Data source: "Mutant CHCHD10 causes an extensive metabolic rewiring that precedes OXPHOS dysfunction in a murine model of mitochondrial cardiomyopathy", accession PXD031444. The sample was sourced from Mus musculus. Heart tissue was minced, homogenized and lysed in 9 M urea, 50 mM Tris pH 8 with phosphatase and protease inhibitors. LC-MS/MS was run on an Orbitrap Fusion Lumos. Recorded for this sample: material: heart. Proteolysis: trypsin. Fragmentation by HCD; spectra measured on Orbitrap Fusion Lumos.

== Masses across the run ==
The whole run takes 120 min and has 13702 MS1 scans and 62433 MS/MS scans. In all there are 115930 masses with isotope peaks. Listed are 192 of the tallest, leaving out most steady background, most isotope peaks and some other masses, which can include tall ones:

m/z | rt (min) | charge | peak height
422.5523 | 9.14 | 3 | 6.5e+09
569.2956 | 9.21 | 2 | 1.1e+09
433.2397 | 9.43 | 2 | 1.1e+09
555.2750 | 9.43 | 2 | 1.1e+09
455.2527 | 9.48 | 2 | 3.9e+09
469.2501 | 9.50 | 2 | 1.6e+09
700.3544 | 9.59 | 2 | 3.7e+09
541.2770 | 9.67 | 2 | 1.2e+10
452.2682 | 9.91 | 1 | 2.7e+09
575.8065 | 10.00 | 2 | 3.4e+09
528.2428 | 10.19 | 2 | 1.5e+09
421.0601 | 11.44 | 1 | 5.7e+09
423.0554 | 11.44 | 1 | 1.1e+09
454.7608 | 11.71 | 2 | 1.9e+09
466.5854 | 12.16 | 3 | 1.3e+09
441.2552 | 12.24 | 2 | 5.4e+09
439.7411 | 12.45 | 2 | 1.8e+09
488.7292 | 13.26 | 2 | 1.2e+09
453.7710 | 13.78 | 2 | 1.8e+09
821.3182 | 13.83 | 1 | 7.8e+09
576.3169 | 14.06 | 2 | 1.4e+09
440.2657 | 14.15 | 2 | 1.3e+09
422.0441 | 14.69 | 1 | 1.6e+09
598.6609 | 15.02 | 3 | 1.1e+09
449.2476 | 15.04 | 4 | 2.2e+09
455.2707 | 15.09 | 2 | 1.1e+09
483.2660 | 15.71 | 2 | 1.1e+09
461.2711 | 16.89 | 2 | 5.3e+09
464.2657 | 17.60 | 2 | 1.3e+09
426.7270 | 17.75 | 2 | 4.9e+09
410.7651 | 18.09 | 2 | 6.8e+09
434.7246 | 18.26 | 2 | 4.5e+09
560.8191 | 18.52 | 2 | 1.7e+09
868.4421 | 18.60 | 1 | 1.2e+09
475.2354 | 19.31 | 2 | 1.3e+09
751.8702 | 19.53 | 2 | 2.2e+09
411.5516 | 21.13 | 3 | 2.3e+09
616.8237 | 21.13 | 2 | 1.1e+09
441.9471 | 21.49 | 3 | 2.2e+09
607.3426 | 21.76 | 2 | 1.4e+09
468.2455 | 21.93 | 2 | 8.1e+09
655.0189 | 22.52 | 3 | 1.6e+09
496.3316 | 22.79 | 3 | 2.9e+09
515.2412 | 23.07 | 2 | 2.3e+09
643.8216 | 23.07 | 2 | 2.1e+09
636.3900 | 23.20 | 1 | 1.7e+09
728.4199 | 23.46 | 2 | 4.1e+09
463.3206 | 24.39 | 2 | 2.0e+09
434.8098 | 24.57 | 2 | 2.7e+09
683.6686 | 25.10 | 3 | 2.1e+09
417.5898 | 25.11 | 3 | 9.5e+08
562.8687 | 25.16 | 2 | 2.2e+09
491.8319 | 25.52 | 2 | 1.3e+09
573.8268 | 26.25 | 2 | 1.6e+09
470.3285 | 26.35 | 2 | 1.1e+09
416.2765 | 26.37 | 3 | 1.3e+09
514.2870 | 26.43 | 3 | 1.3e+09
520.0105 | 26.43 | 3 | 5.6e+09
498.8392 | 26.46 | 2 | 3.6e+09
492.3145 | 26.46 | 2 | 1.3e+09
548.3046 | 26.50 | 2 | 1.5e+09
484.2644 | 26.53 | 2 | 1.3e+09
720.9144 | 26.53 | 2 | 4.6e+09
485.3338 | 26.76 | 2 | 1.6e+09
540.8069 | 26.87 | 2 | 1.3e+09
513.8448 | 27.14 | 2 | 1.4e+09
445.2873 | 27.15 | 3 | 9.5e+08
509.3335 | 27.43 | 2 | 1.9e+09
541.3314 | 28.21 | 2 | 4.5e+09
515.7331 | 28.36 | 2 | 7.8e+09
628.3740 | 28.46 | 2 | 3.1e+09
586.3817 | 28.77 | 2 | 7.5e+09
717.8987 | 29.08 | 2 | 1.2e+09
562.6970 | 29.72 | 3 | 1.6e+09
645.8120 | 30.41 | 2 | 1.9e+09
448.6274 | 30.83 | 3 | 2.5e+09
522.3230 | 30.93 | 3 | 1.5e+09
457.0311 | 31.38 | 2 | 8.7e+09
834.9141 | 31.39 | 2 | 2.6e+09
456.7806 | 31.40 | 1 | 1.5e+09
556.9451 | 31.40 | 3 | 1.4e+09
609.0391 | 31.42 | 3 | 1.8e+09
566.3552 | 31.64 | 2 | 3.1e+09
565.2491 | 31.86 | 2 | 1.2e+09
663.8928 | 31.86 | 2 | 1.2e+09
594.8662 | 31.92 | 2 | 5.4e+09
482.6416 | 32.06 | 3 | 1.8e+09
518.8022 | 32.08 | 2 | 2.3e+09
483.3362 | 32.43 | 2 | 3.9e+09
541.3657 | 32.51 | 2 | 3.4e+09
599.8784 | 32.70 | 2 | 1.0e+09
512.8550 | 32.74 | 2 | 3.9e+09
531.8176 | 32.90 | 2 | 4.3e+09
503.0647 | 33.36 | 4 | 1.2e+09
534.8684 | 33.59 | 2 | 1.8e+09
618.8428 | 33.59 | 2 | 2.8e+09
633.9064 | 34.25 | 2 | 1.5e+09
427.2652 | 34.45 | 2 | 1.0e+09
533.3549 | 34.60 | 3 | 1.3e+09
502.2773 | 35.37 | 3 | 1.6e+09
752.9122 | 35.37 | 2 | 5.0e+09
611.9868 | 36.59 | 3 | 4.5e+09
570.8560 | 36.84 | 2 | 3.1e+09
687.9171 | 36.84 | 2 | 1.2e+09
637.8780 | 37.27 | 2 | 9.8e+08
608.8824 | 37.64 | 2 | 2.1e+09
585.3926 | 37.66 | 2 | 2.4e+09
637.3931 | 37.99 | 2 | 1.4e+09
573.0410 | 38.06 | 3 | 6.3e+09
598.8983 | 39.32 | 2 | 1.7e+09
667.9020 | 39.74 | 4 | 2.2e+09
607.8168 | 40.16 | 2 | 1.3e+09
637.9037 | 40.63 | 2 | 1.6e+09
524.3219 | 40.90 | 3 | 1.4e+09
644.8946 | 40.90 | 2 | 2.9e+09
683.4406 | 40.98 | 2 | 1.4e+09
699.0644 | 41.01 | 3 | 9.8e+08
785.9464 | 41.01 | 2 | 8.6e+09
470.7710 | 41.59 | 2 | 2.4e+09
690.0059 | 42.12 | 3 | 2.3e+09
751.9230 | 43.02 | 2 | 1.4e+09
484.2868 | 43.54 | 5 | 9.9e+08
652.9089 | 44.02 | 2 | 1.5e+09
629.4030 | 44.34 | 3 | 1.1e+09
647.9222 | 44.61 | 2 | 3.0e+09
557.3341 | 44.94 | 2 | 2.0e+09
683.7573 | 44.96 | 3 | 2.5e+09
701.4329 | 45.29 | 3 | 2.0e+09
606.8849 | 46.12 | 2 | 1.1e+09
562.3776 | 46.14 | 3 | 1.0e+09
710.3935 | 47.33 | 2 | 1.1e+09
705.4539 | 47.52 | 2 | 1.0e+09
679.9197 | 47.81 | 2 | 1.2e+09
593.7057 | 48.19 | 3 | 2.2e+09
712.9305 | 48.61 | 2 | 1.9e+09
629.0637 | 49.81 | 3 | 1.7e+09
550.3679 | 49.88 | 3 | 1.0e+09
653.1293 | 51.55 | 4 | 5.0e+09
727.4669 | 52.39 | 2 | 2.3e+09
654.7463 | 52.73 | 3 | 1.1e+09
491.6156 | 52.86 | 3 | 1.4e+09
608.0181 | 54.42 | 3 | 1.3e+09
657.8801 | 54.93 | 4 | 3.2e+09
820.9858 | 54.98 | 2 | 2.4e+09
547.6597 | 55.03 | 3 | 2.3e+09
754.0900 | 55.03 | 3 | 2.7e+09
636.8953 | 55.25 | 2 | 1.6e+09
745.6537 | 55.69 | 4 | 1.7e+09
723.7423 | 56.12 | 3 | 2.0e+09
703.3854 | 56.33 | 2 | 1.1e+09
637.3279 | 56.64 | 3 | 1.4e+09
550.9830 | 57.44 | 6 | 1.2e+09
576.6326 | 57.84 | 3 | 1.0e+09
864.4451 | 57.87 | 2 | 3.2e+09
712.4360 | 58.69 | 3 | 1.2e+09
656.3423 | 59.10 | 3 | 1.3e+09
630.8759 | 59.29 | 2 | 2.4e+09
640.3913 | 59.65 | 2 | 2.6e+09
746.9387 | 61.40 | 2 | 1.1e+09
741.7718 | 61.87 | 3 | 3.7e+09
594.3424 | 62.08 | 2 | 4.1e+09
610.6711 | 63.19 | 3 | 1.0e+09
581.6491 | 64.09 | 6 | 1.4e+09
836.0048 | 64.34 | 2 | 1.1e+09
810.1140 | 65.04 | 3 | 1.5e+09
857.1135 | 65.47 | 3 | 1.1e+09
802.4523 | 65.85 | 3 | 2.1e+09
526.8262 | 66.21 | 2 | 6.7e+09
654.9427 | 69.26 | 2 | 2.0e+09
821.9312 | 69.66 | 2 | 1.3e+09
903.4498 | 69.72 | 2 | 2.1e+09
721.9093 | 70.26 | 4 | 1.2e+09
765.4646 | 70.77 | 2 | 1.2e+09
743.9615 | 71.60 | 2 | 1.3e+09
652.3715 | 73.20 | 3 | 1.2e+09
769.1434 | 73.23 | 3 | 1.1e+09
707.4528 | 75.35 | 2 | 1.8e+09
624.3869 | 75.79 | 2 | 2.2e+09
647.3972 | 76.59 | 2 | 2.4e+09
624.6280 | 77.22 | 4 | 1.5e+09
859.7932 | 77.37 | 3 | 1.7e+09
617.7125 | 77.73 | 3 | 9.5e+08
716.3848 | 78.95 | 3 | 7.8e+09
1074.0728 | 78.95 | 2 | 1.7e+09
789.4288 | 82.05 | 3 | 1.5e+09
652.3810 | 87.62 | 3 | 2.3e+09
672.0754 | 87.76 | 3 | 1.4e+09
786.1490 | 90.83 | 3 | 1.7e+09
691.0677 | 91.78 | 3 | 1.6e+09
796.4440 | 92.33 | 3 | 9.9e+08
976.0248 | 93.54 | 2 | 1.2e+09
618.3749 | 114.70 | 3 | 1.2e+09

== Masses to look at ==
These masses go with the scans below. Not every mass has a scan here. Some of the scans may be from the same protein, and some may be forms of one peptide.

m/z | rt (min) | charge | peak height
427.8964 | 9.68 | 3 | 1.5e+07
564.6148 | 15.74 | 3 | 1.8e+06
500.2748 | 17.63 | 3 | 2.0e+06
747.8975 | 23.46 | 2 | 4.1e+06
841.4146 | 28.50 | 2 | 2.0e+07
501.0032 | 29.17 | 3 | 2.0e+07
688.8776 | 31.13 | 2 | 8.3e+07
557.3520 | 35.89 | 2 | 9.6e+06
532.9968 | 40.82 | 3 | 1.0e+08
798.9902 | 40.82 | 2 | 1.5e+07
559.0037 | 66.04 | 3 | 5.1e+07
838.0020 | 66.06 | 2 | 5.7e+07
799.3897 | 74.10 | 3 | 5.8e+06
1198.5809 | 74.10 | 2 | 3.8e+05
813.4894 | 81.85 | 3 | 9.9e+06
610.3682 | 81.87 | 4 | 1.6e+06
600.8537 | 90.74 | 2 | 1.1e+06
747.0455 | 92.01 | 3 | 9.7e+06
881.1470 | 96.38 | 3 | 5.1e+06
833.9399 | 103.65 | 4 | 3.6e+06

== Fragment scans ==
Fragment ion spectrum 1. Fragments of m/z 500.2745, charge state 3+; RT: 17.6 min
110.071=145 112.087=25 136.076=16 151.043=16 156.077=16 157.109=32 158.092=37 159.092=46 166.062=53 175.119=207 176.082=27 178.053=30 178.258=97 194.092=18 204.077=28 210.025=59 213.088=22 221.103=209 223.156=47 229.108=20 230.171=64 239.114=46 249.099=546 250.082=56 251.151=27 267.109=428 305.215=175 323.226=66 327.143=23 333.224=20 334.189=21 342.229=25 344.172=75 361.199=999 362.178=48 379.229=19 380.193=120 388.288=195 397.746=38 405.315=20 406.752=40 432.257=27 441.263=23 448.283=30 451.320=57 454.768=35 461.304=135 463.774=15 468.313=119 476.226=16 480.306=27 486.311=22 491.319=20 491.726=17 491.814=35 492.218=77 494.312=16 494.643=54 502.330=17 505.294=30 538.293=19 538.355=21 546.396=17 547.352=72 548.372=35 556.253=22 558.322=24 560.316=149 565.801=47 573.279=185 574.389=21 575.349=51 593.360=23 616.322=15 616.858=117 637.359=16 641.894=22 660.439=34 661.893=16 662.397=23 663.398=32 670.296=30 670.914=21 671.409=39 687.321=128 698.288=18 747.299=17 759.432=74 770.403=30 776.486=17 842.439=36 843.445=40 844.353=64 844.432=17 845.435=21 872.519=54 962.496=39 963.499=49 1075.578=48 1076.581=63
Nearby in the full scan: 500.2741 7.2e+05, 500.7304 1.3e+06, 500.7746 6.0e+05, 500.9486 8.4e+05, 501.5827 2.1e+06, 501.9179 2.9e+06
Leading candidate: EHIK(+304.21)NPDWR (confidence 99%)
From: Importin subunit beta-1 (Kpnb1, P70168)
Peak identities: 110.071 (immonium H), 112.087 (immonium R-NH3), 157.109 (y1-H2O), 158.092 (y1-NH3), 159.092 (immonium W), 175.119 (y1), 213.088 (int PD), 223.156 (int HI-CO), 239.114 (a2), 249.099 (b2-H2O), 251.151 (int HI), 267.109 (b2), 305.215 (cleaved tag), 344.172 (y2-NH3), 361.199 (y2), 380.193 (b3), 397.746 (b4-H2O 2+), 406.752 (b4 2+), 454.768 (b5-H2O 2+), 463.774 (b5 2+), 476.226 (y3), 546.396 (int IK(+304.21)), 547.352 (int K(+304.21)N), 556.253 (y4-NH3), 560.316 (y6 2+), 573.279 (y4), 616.858 (y7 2+), 660.439 (int IK(+304.21)N), 670.296 (y5-NH3), 687.321 (y5), 759.432 (int K(+304.21)NPD)

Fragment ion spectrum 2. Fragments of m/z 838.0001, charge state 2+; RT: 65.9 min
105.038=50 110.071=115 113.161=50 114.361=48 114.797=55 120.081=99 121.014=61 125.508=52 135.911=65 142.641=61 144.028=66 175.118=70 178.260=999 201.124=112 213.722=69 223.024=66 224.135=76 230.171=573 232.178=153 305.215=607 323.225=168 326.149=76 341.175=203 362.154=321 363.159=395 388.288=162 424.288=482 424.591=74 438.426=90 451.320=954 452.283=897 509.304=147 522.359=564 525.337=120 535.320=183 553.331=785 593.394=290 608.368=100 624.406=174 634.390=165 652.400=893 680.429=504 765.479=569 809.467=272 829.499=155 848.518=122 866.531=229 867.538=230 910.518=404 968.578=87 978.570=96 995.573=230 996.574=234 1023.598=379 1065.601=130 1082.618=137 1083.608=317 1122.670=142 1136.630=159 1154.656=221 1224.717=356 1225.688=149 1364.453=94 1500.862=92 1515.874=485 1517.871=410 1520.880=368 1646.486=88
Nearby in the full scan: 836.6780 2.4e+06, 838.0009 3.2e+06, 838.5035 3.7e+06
Leading candidate: (+304.21)-FTVLTESAAK(+304.21) (confidence 99%)
From: Neurofilament light polypeptide (Nefl, P08551)
Peak identities: 120.081 (immonium F), 201.124 (int TV), 305.215 (cleaved tag), 424.288 (a1), 451.320 (y1), 452.283 (b1), 522.359 (y2), 525.337 (a2), 535.320 (b2-H2O), 553.331 (b2), 593.394 (y3), 624.406 (a3), 634.390 (b3-H2O), 652.400 (b3), 680.429 (y4), 765.479 (b4), 809.467 (y5), 848.518 (b5-H2O), 866.531 (b5), 867.538 (b5 isotope), 910.518 (y6), 995.573 (b6), 996.574 (b6 isotope), 1023.598 (y7), 1122.670 (y8)

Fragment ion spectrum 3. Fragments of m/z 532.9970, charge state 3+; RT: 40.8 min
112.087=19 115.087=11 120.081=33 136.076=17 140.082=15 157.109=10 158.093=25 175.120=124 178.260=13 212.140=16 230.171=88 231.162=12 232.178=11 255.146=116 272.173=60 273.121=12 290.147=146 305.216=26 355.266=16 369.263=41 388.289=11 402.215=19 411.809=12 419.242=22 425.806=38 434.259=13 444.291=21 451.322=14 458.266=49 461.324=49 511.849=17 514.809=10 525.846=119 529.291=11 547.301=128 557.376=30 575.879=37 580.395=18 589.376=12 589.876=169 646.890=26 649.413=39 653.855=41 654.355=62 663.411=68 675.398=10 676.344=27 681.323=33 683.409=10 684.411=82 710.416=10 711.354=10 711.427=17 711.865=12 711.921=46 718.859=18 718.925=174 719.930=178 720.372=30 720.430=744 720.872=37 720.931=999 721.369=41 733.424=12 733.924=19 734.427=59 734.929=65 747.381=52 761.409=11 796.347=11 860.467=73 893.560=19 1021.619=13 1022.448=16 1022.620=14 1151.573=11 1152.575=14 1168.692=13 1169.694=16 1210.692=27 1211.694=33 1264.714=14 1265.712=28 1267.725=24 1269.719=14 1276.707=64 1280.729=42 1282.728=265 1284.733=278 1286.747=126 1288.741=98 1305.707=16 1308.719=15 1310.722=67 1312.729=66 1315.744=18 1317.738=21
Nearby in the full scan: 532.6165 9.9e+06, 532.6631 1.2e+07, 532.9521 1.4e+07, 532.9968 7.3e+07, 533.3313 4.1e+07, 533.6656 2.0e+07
Leading candidate: (+304.21)-K(+304.21)LAEQFPR (confidence 99%)
From: Transcription factor BTF3 homolog 4 (Btf3l4, Q9CQH7)
Peak identities: 112.087 (immonium R-NH3), 120.081 (immonium F), 157.109 (y1-H2O), 158.093 (y1-NH3), 175.120 (y1), 255.146 (y2-NH3), 272.173 (y2), 305.216 (cleaved tag), 369.263 (b1 2+), 402.215 (y3-NH3), 419.242 (y3), 425.806 (b2 2+), 461.324 (b3 2+), 525.846 (b4 2+), 529.291 (y4-H2O), 547.301 (y4), 589.876 (b5 2+), 663.411 (b6 2+), 676.344 (y5), 747.381 (y6), 860.467 (y7)

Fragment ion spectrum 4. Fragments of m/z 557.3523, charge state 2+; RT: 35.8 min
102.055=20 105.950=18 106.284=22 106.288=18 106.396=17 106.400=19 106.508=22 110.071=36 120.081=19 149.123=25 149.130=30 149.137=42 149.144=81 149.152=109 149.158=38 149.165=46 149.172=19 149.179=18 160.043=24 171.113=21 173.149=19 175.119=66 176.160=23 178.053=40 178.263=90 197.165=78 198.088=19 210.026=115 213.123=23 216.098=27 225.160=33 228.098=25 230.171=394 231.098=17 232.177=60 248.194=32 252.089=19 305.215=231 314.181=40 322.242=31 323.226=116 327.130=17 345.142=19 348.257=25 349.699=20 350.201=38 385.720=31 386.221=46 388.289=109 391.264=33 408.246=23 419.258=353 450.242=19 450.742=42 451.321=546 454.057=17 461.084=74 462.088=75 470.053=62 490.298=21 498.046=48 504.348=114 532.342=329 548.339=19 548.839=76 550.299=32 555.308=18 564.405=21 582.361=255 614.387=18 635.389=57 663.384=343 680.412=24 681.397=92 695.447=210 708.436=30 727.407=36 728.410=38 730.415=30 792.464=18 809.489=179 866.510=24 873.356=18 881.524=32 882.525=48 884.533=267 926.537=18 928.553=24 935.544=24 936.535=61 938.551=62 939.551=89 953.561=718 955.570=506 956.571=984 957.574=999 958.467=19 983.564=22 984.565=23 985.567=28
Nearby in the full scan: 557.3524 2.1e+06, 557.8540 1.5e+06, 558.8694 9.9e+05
Leading candidate: none found

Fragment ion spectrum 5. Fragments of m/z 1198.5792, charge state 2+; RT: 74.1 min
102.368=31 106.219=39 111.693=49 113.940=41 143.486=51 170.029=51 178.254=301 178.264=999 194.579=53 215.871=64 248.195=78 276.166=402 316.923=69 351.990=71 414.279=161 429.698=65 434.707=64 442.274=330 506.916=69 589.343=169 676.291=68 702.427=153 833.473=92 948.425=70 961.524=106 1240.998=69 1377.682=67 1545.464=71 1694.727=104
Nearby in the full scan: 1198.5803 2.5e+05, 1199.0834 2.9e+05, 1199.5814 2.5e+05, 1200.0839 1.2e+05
Leading candidate: (+304.21)-HFIMQVVC(+57.02)EATQC(+57.02)PDTR (confidence 90%)
From: Importin subunit beta-1 (Kpnb1, P70168)
Peak identities: 276.166 (y2), 414.279 (a1), 442.274 (b1), 589.343 (b2), 702.427 (b3), 833.473 (b4), 948.425 (y8), 961.524 (b5), 1694.727 (y14)

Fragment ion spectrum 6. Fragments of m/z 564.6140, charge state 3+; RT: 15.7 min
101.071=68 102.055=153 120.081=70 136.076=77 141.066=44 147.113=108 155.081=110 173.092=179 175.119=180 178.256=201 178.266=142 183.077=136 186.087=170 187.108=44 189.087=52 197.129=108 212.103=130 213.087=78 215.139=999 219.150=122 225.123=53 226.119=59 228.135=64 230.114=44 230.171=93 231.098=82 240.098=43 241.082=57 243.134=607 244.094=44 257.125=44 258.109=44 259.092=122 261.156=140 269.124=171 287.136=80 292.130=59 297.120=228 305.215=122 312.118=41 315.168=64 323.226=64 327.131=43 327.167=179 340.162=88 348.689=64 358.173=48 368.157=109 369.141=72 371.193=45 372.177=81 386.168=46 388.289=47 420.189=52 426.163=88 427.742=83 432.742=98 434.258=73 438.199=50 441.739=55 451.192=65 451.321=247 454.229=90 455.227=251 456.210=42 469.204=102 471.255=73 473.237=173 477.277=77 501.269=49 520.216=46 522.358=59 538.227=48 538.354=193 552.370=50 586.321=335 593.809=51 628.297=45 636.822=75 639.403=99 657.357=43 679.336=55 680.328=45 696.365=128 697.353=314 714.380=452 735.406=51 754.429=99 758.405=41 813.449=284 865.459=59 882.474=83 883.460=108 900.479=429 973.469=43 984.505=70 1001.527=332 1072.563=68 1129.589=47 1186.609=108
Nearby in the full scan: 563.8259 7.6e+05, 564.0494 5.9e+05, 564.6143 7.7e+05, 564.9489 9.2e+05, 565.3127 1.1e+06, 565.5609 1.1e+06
Leading candidate: no reliable match

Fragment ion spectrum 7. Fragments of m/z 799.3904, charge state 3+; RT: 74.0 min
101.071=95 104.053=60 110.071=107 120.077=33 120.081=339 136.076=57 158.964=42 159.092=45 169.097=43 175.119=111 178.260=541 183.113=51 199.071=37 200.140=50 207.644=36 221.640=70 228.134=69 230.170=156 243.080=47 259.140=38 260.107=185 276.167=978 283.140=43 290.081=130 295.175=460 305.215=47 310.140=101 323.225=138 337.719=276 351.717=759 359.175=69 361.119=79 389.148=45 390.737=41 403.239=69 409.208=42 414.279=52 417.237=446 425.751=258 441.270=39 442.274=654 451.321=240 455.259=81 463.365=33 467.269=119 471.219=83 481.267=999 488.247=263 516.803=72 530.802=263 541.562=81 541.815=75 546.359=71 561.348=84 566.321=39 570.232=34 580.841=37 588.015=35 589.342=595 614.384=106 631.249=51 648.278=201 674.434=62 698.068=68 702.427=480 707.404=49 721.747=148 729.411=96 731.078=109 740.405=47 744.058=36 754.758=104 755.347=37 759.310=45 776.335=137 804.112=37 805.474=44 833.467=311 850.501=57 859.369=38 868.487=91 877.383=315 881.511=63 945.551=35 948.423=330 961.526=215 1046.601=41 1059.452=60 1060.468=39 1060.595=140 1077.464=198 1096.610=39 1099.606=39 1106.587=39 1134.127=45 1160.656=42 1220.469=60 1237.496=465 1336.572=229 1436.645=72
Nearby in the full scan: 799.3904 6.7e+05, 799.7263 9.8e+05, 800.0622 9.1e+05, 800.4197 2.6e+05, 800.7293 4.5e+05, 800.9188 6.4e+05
The same neutral mass as scan 5, at another charge and at about the same time. Shared peaks include scan 5's b1, b2, b3, b4, b5, y2 and y8.
Leading candidate: (+304.21)-HFIMQVVC(+57.02)EATQC(+57.02)PDTR (confidence 99%)
From: Importin subunit beta-1 (Kpnb1, P70168)
Peak identities: 101.071 (immonium Q), 104.053 (immonium M), 110.071 (immonium H), 120.081 (immonium F), 175.119 (y1), 200.140 (int QV-CO), 221.640 (b1 2+), 228.134 (int QV), 259.140 (y2-NH3), 260.107 (int MQ), 276.167 (y2), 290.081 (int C(+57.02)E), 295.175 (b2 2+), 305.215 (cleaved tag), 351.717 (b3 2+), 359.175 (int MQV), 361.119 (int C(+57.02)EA), 389.148 (int VC(+57.02)E), 414.279 (a1), 417.237 (b4 2+), 442.274 (b1), 471.219 (y4-NH3), 481.267 (b5 2+), 488.247 (y4), 530.802 (b6 2+), 561.348 (a2), 589.342 (b2), 631.249 (y5-NH3), 648.278 (y5), 674.434 (a3), 702.427 (b3), 759.310 (y6-NH3), 776.335 (y6), 805.474 (a4), 833.467 (b4), 859.369 (y7-H2O), 877.383 (y7), 948.423 (y8), 961.526 (b5), 1059.452 (y9-H2O), 1060.595 (b6), 1077.464 (y9), 1220.469 (y10-NH3), 1237.496 (y10), 1336.572 (y11)

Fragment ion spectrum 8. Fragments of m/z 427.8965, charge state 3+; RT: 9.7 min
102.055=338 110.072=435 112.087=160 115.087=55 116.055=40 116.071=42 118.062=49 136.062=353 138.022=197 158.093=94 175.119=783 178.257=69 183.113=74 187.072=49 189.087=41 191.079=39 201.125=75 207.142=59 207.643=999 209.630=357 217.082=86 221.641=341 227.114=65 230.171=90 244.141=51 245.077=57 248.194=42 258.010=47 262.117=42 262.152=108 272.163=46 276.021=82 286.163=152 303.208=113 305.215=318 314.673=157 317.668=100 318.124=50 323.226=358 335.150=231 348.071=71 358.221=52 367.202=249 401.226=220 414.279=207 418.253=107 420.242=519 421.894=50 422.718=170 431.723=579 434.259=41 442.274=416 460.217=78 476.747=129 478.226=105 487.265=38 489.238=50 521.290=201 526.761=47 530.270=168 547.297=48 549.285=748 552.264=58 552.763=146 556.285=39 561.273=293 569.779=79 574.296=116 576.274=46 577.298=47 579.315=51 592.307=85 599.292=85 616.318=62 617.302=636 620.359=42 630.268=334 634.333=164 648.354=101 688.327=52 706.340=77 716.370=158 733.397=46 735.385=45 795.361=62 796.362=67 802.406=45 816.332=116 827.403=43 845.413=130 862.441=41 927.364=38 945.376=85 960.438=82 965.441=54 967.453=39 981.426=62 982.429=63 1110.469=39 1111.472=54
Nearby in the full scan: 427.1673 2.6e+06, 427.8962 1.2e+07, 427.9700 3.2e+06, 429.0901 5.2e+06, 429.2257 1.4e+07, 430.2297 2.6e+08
Leading candidate: (+304.21)-DEVSESRR (confidence 99%)
From: Neurofilament light polypeptide (Nefl, P08551)
Peak identities: 102.055 (immonium E), 112.087 (immonium R-NH3), 158.093 (y1-NH3), 175.119 (y1), 209.630 (y3 2+), 305.215 (cleaved tag), 317.668 (y5 2+), 367.202 (y6 2+), 401.226 (y3-NH3), 418.253 (y3), 420.242 (b1), 421.894 (precursor-H2O 3+), 422.718 (y7-H2O 2+), 431.723 (y7 2+), 460.217 (int SESR), 521.290 (a2), 530.270 (y4-NH3), 547.297 (y4), 549.285 (b2), 616.318 (y5-H2O), 617.302 (y5-NH3), 620.359 (a3), 634.333 (y5), 648.354 (b3), 716.370 (y6-NH3), 733.397 (y6), 735.385 (b4), 845.413 (y7-NH3), 862.441 (y7)

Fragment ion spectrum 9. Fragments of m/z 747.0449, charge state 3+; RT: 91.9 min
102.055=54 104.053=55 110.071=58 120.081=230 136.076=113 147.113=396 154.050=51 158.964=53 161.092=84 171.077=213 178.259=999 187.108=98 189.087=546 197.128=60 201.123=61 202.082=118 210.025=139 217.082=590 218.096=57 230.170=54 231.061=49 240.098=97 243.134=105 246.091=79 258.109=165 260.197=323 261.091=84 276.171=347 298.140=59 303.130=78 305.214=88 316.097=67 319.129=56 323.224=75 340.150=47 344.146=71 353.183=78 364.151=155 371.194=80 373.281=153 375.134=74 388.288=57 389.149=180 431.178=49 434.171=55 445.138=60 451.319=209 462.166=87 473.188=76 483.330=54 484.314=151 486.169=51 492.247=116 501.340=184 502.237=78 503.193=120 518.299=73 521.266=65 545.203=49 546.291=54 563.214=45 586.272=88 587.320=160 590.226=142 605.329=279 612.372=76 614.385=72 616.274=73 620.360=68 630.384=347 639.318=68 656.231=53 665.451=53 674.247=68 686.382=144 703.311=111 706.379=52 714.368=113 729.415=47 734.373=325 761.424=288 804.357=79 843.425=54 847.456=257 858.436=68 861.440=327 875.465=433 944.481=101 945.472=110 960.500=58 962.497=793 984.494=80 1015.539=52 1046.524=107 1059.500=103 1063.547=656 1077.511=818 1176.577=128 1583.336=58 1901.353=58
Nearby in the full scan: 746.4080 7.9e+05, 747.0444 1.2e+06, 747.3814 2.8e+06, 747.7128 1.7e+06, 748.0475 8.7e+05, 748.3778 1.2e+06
Leading candidate: no peptide assigned

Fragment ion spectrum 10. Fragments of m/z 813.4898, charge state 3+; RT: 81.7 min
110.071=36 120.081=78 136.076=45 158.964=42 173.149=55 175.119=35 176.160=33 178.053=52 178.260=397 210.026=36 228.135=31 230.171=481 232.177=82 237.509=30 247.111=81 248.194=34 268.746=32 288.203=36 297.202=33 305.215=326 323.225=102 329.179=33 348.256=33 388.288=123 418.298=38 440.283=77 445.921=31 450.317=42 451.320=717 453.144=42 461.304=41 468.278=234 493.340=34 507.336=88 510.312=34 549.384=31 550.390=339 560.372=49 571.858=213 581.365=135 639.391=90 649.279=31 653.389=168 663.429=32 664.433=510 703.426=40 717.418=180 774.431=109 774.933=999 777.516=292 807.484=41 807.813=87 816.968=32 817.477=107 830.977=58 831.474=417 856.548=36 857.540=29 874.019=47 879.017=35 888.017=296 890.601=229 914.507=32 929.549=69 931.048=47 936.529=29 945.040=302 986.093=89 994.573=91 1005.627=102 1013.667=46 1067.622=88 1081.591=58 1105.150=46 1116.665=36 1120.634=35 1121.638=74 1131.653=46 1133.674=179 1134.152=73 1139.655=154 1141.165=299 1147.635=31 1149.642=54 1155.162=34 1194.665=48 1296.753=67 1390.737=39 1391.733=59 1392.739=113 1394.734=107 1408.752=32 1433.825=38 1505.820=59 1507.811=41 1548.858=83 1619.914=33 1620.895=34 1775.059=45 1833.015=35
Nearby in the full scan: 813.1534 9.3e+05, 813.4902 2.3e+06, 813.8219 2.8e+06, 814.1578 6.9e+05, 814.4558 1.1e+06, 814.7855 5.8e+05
Leading candidate: (+304.21)-YLK(+304.21)EYQDLLNVK(+304.21) (confidence 99%)
From: Neurofilament light polypeptide (Nefl, P08551)
Peak identities: 136.076 (immonium Y), 228.135 (int LN), 305.215 (cleaved tag), 440.283 (a1), 451.320 (y1), 468.278 (b1), 507.336 (b3 2+), 550.390 (y2), 571.858 (b4 2+), 581.365 (b2), 653.389 (b5 2+), 664.433 (y3), 717.418 (b6 2+), 774.933 (b7 2+), 777.516 (y4), 807.484 (precursor-H2O 3+), 807.813 (precursor-NH3 3+), 831.474 (b8 2+), 879.017 (b9-H2O 2+), 888.017 (b9 2+), 890.601 (y5), 929.549 (y10 2+), 936.529 (b10-NH3 2+), 945.040 (b10 2+), 986.093 (y11 2+), 994.573 (b11 2+), 1005.627 (y6), 1013.667 (b3), 1116.665 (y7-NH3), 1296.753 (y8), 1433.825 (b6), 1548.858 (b7)

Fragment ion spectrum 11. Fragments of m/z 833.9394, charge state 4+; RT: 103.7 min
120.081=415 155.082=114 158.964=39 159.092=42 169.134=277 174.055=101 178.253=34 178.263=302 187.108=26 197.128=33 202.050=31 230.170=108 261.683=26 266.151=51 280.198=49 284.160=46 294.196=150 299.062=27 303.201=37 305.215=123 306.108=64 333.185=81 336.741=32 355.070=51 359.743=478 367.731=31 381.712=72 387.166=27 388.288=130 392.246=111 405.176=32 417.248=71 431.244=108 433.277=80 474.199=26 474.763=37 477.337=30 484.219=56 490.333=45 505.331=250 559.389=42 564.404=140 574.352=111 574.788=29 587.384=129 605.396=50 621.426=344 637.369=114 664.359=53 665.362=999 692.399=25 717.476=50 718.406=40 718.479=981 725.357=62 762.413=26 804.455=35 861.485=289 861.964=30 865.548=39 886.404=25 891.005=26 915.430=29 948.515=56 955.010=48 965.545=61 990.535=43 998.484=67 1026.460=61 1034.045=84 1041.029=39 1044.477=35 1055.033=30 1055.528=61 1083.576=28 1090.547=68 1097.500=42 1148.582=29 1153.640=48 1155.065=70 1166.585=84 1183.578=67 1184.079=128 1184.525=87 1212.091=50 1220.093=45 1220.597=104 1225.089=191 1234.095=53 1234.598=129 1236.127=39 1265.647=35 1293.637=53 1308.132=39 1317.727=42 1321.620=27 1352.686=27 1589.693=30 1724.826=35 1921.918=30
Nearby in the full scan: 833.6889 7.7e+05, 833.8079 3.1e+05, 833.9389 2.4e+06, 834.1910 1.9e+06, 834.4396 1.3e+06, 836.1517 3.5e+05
Leading candidate: (+304.21)-RPAVPSSM(+15.99)ASSPSTETFADVEFPLGK(+304.21) (confidence 60%)
From: Protein FAM83F (Fam83f, Q3UKU4), if the peptide is right
Peak identities: 120.081 (immonium F), 266.151 (int VPS-H2O), 284.160 (int VPS), 305.215 (cleaved tag), 359.743 (y4 2+), 433.277 (y5 2+), 490.333 (y2-H2O), 621.426 (y3), 718.479 (y4), 865.548 (y5), 1234.598 (b21 2+), 1308.132 (b22 2+)

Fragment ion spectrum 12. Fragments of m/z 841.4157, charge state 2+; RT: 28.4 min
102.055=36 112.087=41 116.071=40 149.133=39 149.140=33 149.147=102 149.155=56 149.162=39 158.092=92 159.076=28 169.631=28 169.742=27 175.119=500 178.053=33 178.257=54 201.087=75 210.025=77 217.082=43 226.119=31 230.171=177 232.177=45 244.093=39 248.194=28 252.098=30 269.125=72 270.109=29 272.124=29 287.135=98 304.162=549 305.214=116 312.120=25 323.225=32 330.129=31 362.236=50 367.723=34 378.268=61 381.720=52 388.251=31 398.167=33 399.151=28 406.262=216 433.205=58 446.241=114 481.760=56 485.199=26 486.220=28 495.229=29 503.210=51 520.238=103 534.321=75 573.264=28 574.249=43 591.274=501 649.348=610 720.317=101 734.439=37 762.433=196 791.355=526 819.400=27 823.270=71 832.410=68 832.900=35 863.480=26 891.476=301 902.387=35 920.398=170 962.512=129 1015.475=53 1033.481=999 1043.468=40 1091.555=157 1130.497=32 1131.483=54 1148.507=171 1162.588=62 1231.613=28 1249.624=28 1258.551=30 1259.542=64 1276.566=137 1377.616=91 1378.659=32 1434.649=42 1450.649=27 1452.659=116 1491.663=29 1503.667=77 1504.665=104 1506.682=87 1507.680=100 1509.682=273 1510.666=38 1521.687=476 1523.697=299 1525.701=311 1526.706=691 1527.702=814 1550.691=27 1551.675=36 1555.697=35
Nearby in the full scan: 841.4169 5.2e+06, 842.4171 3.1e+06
Leading candidate: (+304.21)-TQDIEAEASEER (confidence 99%)
From: Isoform 2 of Sarcalumenin (Srl, Q7TQ48-1)
Peak identities: 102.055 (immonium E), 112.087 (immonium R-NH3), 158.092 (y1-NH3), 159.076 (int AS), 175.119 (y1), 201.087 (int EA), 217.082 (int SE), 244.093 (int QD), 272.124 (int AEA), 287.135 (y2-NH3), 304.162 (y2), 305.214 (cleaved tag), 312.120 (int EAE-H2O), 330.129 (int EAE), 378.268 (a1), 406.262 (b1), 433.205 (y3), 486.220 (int QDIE), 503.210 (y4-NH3), 520.238 (y4), 534.321 (b2), 573.264 (y5-H2O), 574.249 (y5-NH3), 591.274 (y5), 649.348 (b3), 720.317 (y6), 734.439 (a4), 762.433 (b4), 791.355 (y7), 832.410 (precursor-H2O 2+), 832.900 (precursor-NH3 2+), 863.480 (a5), 891.476 (b5), 902.387 (y8-H2O), 920.398 (y8), 962.512 (b6), 1015.475 (y9-H2O), 1033.481 (y9), 1091.555 (b7), 1130.497 (y10-H2O), 1131.483 (y10-NH3), 1148.507 (y10), 1162.588 (b8), 1231.613 (b9-H2O), 1249.624 (b9), 1258.551 (y11-H2O), 1259.542 (y11-NH3), 1276.566 (y11), 1378.659 (b10)

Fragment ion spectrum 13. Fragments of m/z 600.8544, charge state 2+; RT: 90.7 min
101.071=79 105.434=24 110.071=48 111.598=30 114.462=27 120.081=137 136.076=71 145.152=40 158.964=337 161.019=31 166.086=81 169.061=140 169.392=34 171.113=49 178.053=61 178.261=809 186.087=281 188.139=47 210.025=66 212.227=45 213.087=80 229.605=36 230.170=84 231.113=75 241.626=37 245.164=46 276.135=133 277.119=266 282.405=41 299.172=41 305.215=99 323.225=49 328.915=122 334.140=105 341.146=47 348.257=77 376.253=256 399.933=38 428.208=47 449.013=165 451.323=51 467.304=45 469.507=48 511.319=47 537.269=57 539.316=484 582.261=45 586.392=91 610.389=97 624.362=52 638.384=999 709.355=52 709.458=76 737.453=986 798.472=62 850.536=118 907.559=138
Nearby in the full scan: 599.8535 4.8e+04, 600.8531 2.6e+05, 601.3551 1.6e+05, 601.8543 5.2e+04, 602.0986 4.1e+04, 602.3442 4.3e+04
Leading candidate: (+304.21)-AYVVLGQF (confidence 99%)
From: Barrier-to-autointegration factor (Banf1, O54962)
Peak identities: 101.071 (immonium Q), 120.081 (immonium F), 136.076 (immonium Y), 166.086 (y1), 171.113 (int LG), 186.087 (int GQ), 276.135 (y2-H2O), 277.119 (y2-NH3), 299.172 (int LGQ), 305.215 (cleaved tag), 334.140 (y3-NH3), 348.257 (a1), 376.253 (b1), 511.319 (a2), 539.316 (b2), 610.389 (a3), 638.384 (b3), 709.458 (a4), 737.453 (b4), 850.536 (b5), 907.559 (b6)

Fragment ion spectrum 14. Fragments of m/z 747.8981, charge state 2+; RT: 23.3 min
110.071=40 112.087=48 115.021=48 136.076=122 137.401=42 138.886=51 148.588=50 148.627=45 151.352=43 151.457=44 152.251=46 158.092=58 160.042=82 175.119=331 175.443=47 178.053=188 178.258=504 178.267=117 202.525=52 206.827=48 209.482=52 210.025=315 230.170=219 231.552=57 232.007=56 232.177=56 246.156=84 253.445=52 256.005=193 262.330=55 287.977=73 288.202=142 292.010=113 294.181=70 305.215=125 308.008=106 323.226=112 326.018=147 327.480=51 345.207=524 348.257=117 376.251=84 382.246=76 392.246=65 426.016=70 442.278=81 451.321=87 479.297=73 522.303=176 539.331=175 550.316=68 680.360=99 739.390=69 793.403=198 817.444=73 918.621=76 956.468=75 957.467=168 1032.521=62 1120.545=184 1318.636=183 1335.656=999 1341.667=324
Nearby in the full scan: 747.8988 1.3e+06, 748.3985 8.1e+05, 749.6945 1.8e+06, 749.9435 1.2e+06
Leading candidate: (+304.21)-ASSENYPPVAR (confidence 99%)
From: Sorbin and SH3 domain containing 1 (Sorbs1, A0A668KLG2)
Peak identities: 112.087 (immonium R-NH3), 136.076 (immonium Y), 158.092 (y1-NH3), 175.119 (y1), 246.156 (y2), 294.181 (int PPV), 305.215 (cleaved tag), 348.257 (a1), 376.251 (b1), 442.278 (y4), 522.303 (y5-NH3), 539.331 (y5), 550.316 (b3), 739.390 (precursor-NH3 2+), 793.403 (b5), 956.468 (b6), 1032.521 (y9)

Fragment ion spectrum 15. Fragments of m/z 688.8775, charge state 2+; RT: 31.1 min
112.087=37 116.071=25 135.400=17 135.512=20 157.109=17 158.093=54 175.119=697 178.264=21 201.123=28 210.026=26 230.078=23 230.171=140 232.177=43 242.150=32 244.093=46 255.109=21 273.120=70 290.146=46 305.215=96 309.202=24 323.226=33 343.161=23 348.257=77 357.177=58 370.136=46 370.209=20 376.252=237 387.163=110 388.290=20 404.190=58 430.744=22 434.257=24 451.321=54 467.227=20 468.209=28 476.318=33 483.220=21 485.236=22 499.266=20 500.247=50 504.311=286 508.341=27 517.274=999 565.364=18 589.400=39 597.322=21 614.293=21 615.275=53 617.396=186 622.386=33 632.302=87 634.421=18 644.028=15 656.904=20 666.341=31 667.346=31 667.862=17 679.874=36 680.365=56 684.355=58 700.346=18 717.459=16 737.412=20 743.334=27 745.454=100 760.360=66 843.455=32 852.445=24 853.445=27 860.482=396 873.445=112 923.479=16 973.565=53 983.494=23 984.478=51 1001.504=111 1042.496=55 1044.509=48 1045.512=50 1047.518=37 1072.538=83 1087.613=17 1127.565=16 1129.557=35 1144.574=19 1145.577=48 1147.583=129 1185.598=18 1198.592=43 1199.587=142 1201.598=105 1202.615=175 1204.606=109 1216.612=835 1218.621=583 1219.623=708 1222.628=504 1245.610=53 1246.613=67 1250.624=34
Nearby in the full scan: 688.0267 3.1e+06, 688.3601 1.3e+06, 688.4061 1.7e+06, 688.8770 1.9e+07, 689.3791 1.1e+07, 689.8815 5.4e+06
Leading candidate: (+304.21)-AQLQDLNDR (confidence 99%)
From: Neurofilament light polypeptide (Nefl, P08551)
Peak identities: 112.087 (immonium R-NH3), 157.109 (y1-H2O), 158.093 (y1-NH3), 175.119 (y1), 230.078 (int ND), 242.150 (int QL), 244.093 (int QD), 273.120 (y2-NH3), 290.146 (y2), 305.215 (cleaved tag), 343.161 (int DLN), 348.257 (a1), 357.177 (int LQD), 370.209 (int QLQ), 376.252 (b1), 387.163 (y3-NH3), 404.190 (y3), 476.318 (a2), 485.236 (int QLQD), 499.266 (y4-H2O), 500.247 (y4-NH3), 504.311 (b2), 517.274 (y4), 589.400 (a3), 614.293 (y5-H2O), 615.275 (y5-NH3), 617.396 (b3), 632.302 (y5), 679.874 (precursor-H2O 2+), 680.365 (precursor-NH3 2+), 717.459 (a4), 743.334 (y6-NH3), 745.454 (b4), 760.360 (y6), 843.455 (b5-NH3), 860.482 (b5), 873.445 (y7), 973.565 (b6), 983.494 (y8-H2O), 984.478 (y8-NH3), 1001.504 (y8), 1087.613 (b7)

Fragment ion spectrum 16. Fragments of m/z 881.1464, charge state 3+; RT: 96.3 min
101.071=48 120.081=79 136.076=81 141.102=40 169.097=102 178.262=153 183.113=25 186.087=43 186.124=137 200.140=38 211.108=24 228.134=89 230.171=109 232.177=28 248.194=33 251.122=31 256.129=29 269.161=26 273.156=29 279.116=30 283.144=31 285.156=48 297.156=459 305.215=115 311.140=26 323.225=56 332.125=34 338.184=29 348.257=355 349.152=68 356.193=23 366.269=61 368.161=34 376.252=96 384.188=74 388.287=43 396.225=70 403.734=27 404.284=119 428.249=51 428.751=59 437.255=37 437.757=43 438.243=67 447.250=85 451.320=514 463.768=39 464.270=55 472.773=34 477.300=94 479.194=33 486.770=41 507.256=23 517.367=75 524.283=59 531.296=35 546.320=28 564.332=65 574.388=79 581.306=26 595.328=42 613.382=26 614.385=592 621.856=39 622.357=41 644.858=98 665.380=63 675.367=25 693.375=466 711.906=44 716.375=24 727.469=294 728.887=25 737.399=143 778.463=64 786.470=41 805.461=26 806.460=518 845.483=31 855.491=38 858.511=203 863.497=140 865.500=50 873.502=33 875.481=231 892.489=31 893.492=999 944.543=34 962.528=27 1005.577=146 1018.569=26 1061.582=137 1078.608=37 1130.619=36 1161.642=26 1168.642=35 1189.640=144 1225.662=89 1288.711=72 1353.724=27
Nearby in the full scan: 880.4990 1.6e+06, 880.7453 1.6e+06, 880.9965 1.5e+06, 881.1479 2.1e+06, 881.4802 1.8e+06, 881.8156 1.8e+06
Leading candidate: (+304.21)-ATSEISPAQVQGYFMLYK(+304.21) (confidence 99%)
From: Mitochondrial chaperone BCS1 (Bcs1l, Q9CZP5)
Peak identities: 101.071 (immonium Q), 120.081 (immonium F), 136.076 (immonium Y), 141.102 (int PA-CO), 169.097 (int PA), 186.087 (int QG), 200.140 (int QV-CO), 228.134 (int QV), 251.122 (int FM-CO), 256.129 (int SPA), 279.116 (int FM), 283.144 (int YF-CO), 285.156 (int VQG), 297.156 (int PAQ), 305.215 (cleaved tag), 311.140 (int YF), 348.257 (a1), 349.152 (int QGY), 356.193 (int QVQ), 368.161 (int GYF), 376.252 (b1), 384.188 (int SPAQ), 396.225 (int PAQV), 451.320 (y1), 477.300 (b2), 524.283 (int PAQVQ), 546.320 (b3-H2O), 564.332 (b3), 581.306 (int PAQVQG), 614.385 (y2), 665.380 (a4), 675.367 (b4-H2O), 693.375 (b4), 727.469 (y3), 778.463 (a5), 806.460 (b5), 858.511 (y4), 865.500 (a6), 893.492 (b6), 1005.577 (y5), 1061.582 (b8), 1161.642 (a9), 1168.642 (y6), 1189.640 (b9), 1225.662 (y7), 1288.711 (b10), 1353.724 (y8)

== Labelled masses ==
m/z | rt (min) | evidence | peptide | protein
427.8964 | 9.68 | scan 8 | (+304.21)-DEVSESRR | Nefl
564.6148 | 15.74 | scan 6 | unlabelled | -
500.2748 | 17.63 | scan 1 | EHIK(+304.21)NPDWR | Kpnb1
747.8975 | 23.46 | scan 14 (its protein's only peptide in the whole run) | (+304.21)-ASSENYPPVAR | Sorbs1 (rests on one peptide)
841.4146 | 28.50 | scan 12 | (+304.21)-TQDIEAEASEER | Srl
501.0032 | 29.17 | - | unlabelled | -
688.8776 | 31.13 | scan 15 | (+304.21)-AQLQDLNDR | Nefl
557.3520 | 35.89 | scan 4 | unlabelled | -
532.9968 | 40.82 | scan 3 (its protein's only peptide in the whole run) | (+304.21)-K(+304.21)LAEQFPR | Btf3l4 (rests on one peptide)
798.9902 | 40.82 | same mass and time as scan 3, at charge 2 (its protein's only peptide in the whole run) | (+304.21)-K(+304.21)LAEQFPR | Btf3l4 (rests on one peptide)
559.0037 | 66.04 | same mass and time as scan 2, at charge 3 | (+304.21)-FTVLTESAAK(+304.21) | Nefl
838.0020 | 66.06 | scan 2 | (+304.21)-FTVLTESAAK(+304.21) | Nefl
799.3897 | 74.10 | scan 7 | (+304.21)-HFIMQVVC(+57.02)EATQC(+57.02)PDTR | Kpnb1
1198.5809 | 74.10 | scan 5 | (+304.21)-HFIMQVVC(+57.02)EATQC(+57.02)PDTR | Kpnb1
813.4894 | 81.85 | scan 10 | (+304.21)-YLK(+304.21)EYQDLLNVK(+304.21) | Nefl
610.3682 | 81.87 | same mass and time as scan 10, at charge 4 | (+304.21)-YLK(+304.21)EYQDLLNVK(+304.21) | Nefl
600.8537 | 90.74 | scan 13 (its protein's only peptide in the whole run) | (+304.21)-AYVVLGQF | Banf1 (rests on one peptide)
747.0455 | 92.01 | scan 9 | unlabelled | -
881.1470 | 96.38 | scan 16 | (+304.21)-ATSEISPAQVQGYFMLYK(+304.21) | Bcs1l
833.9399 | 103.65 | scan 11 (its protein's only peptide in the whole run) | (+304.21)-RPAVPSSM(+15.99)ASSPSTETFADVEFPLGK(+304.21) (uncertain) | Fam83f, if the peptide is right (rests on one peptide)

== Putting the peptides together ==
- Scans 1, 5 and 7: 2 peptides of Importin subunit beta-1 (Kpnb1, P70168). These scans cover residues 216-232 and 373-381 of its 876 residues.
- Scans 2, 8, 10 and 15: 4 peptides of Neurofilament light polypeptide (Nefl, P08551). These scans cover residues 92-100, 285-294, 304-311 and 369-380 of its 543 residues.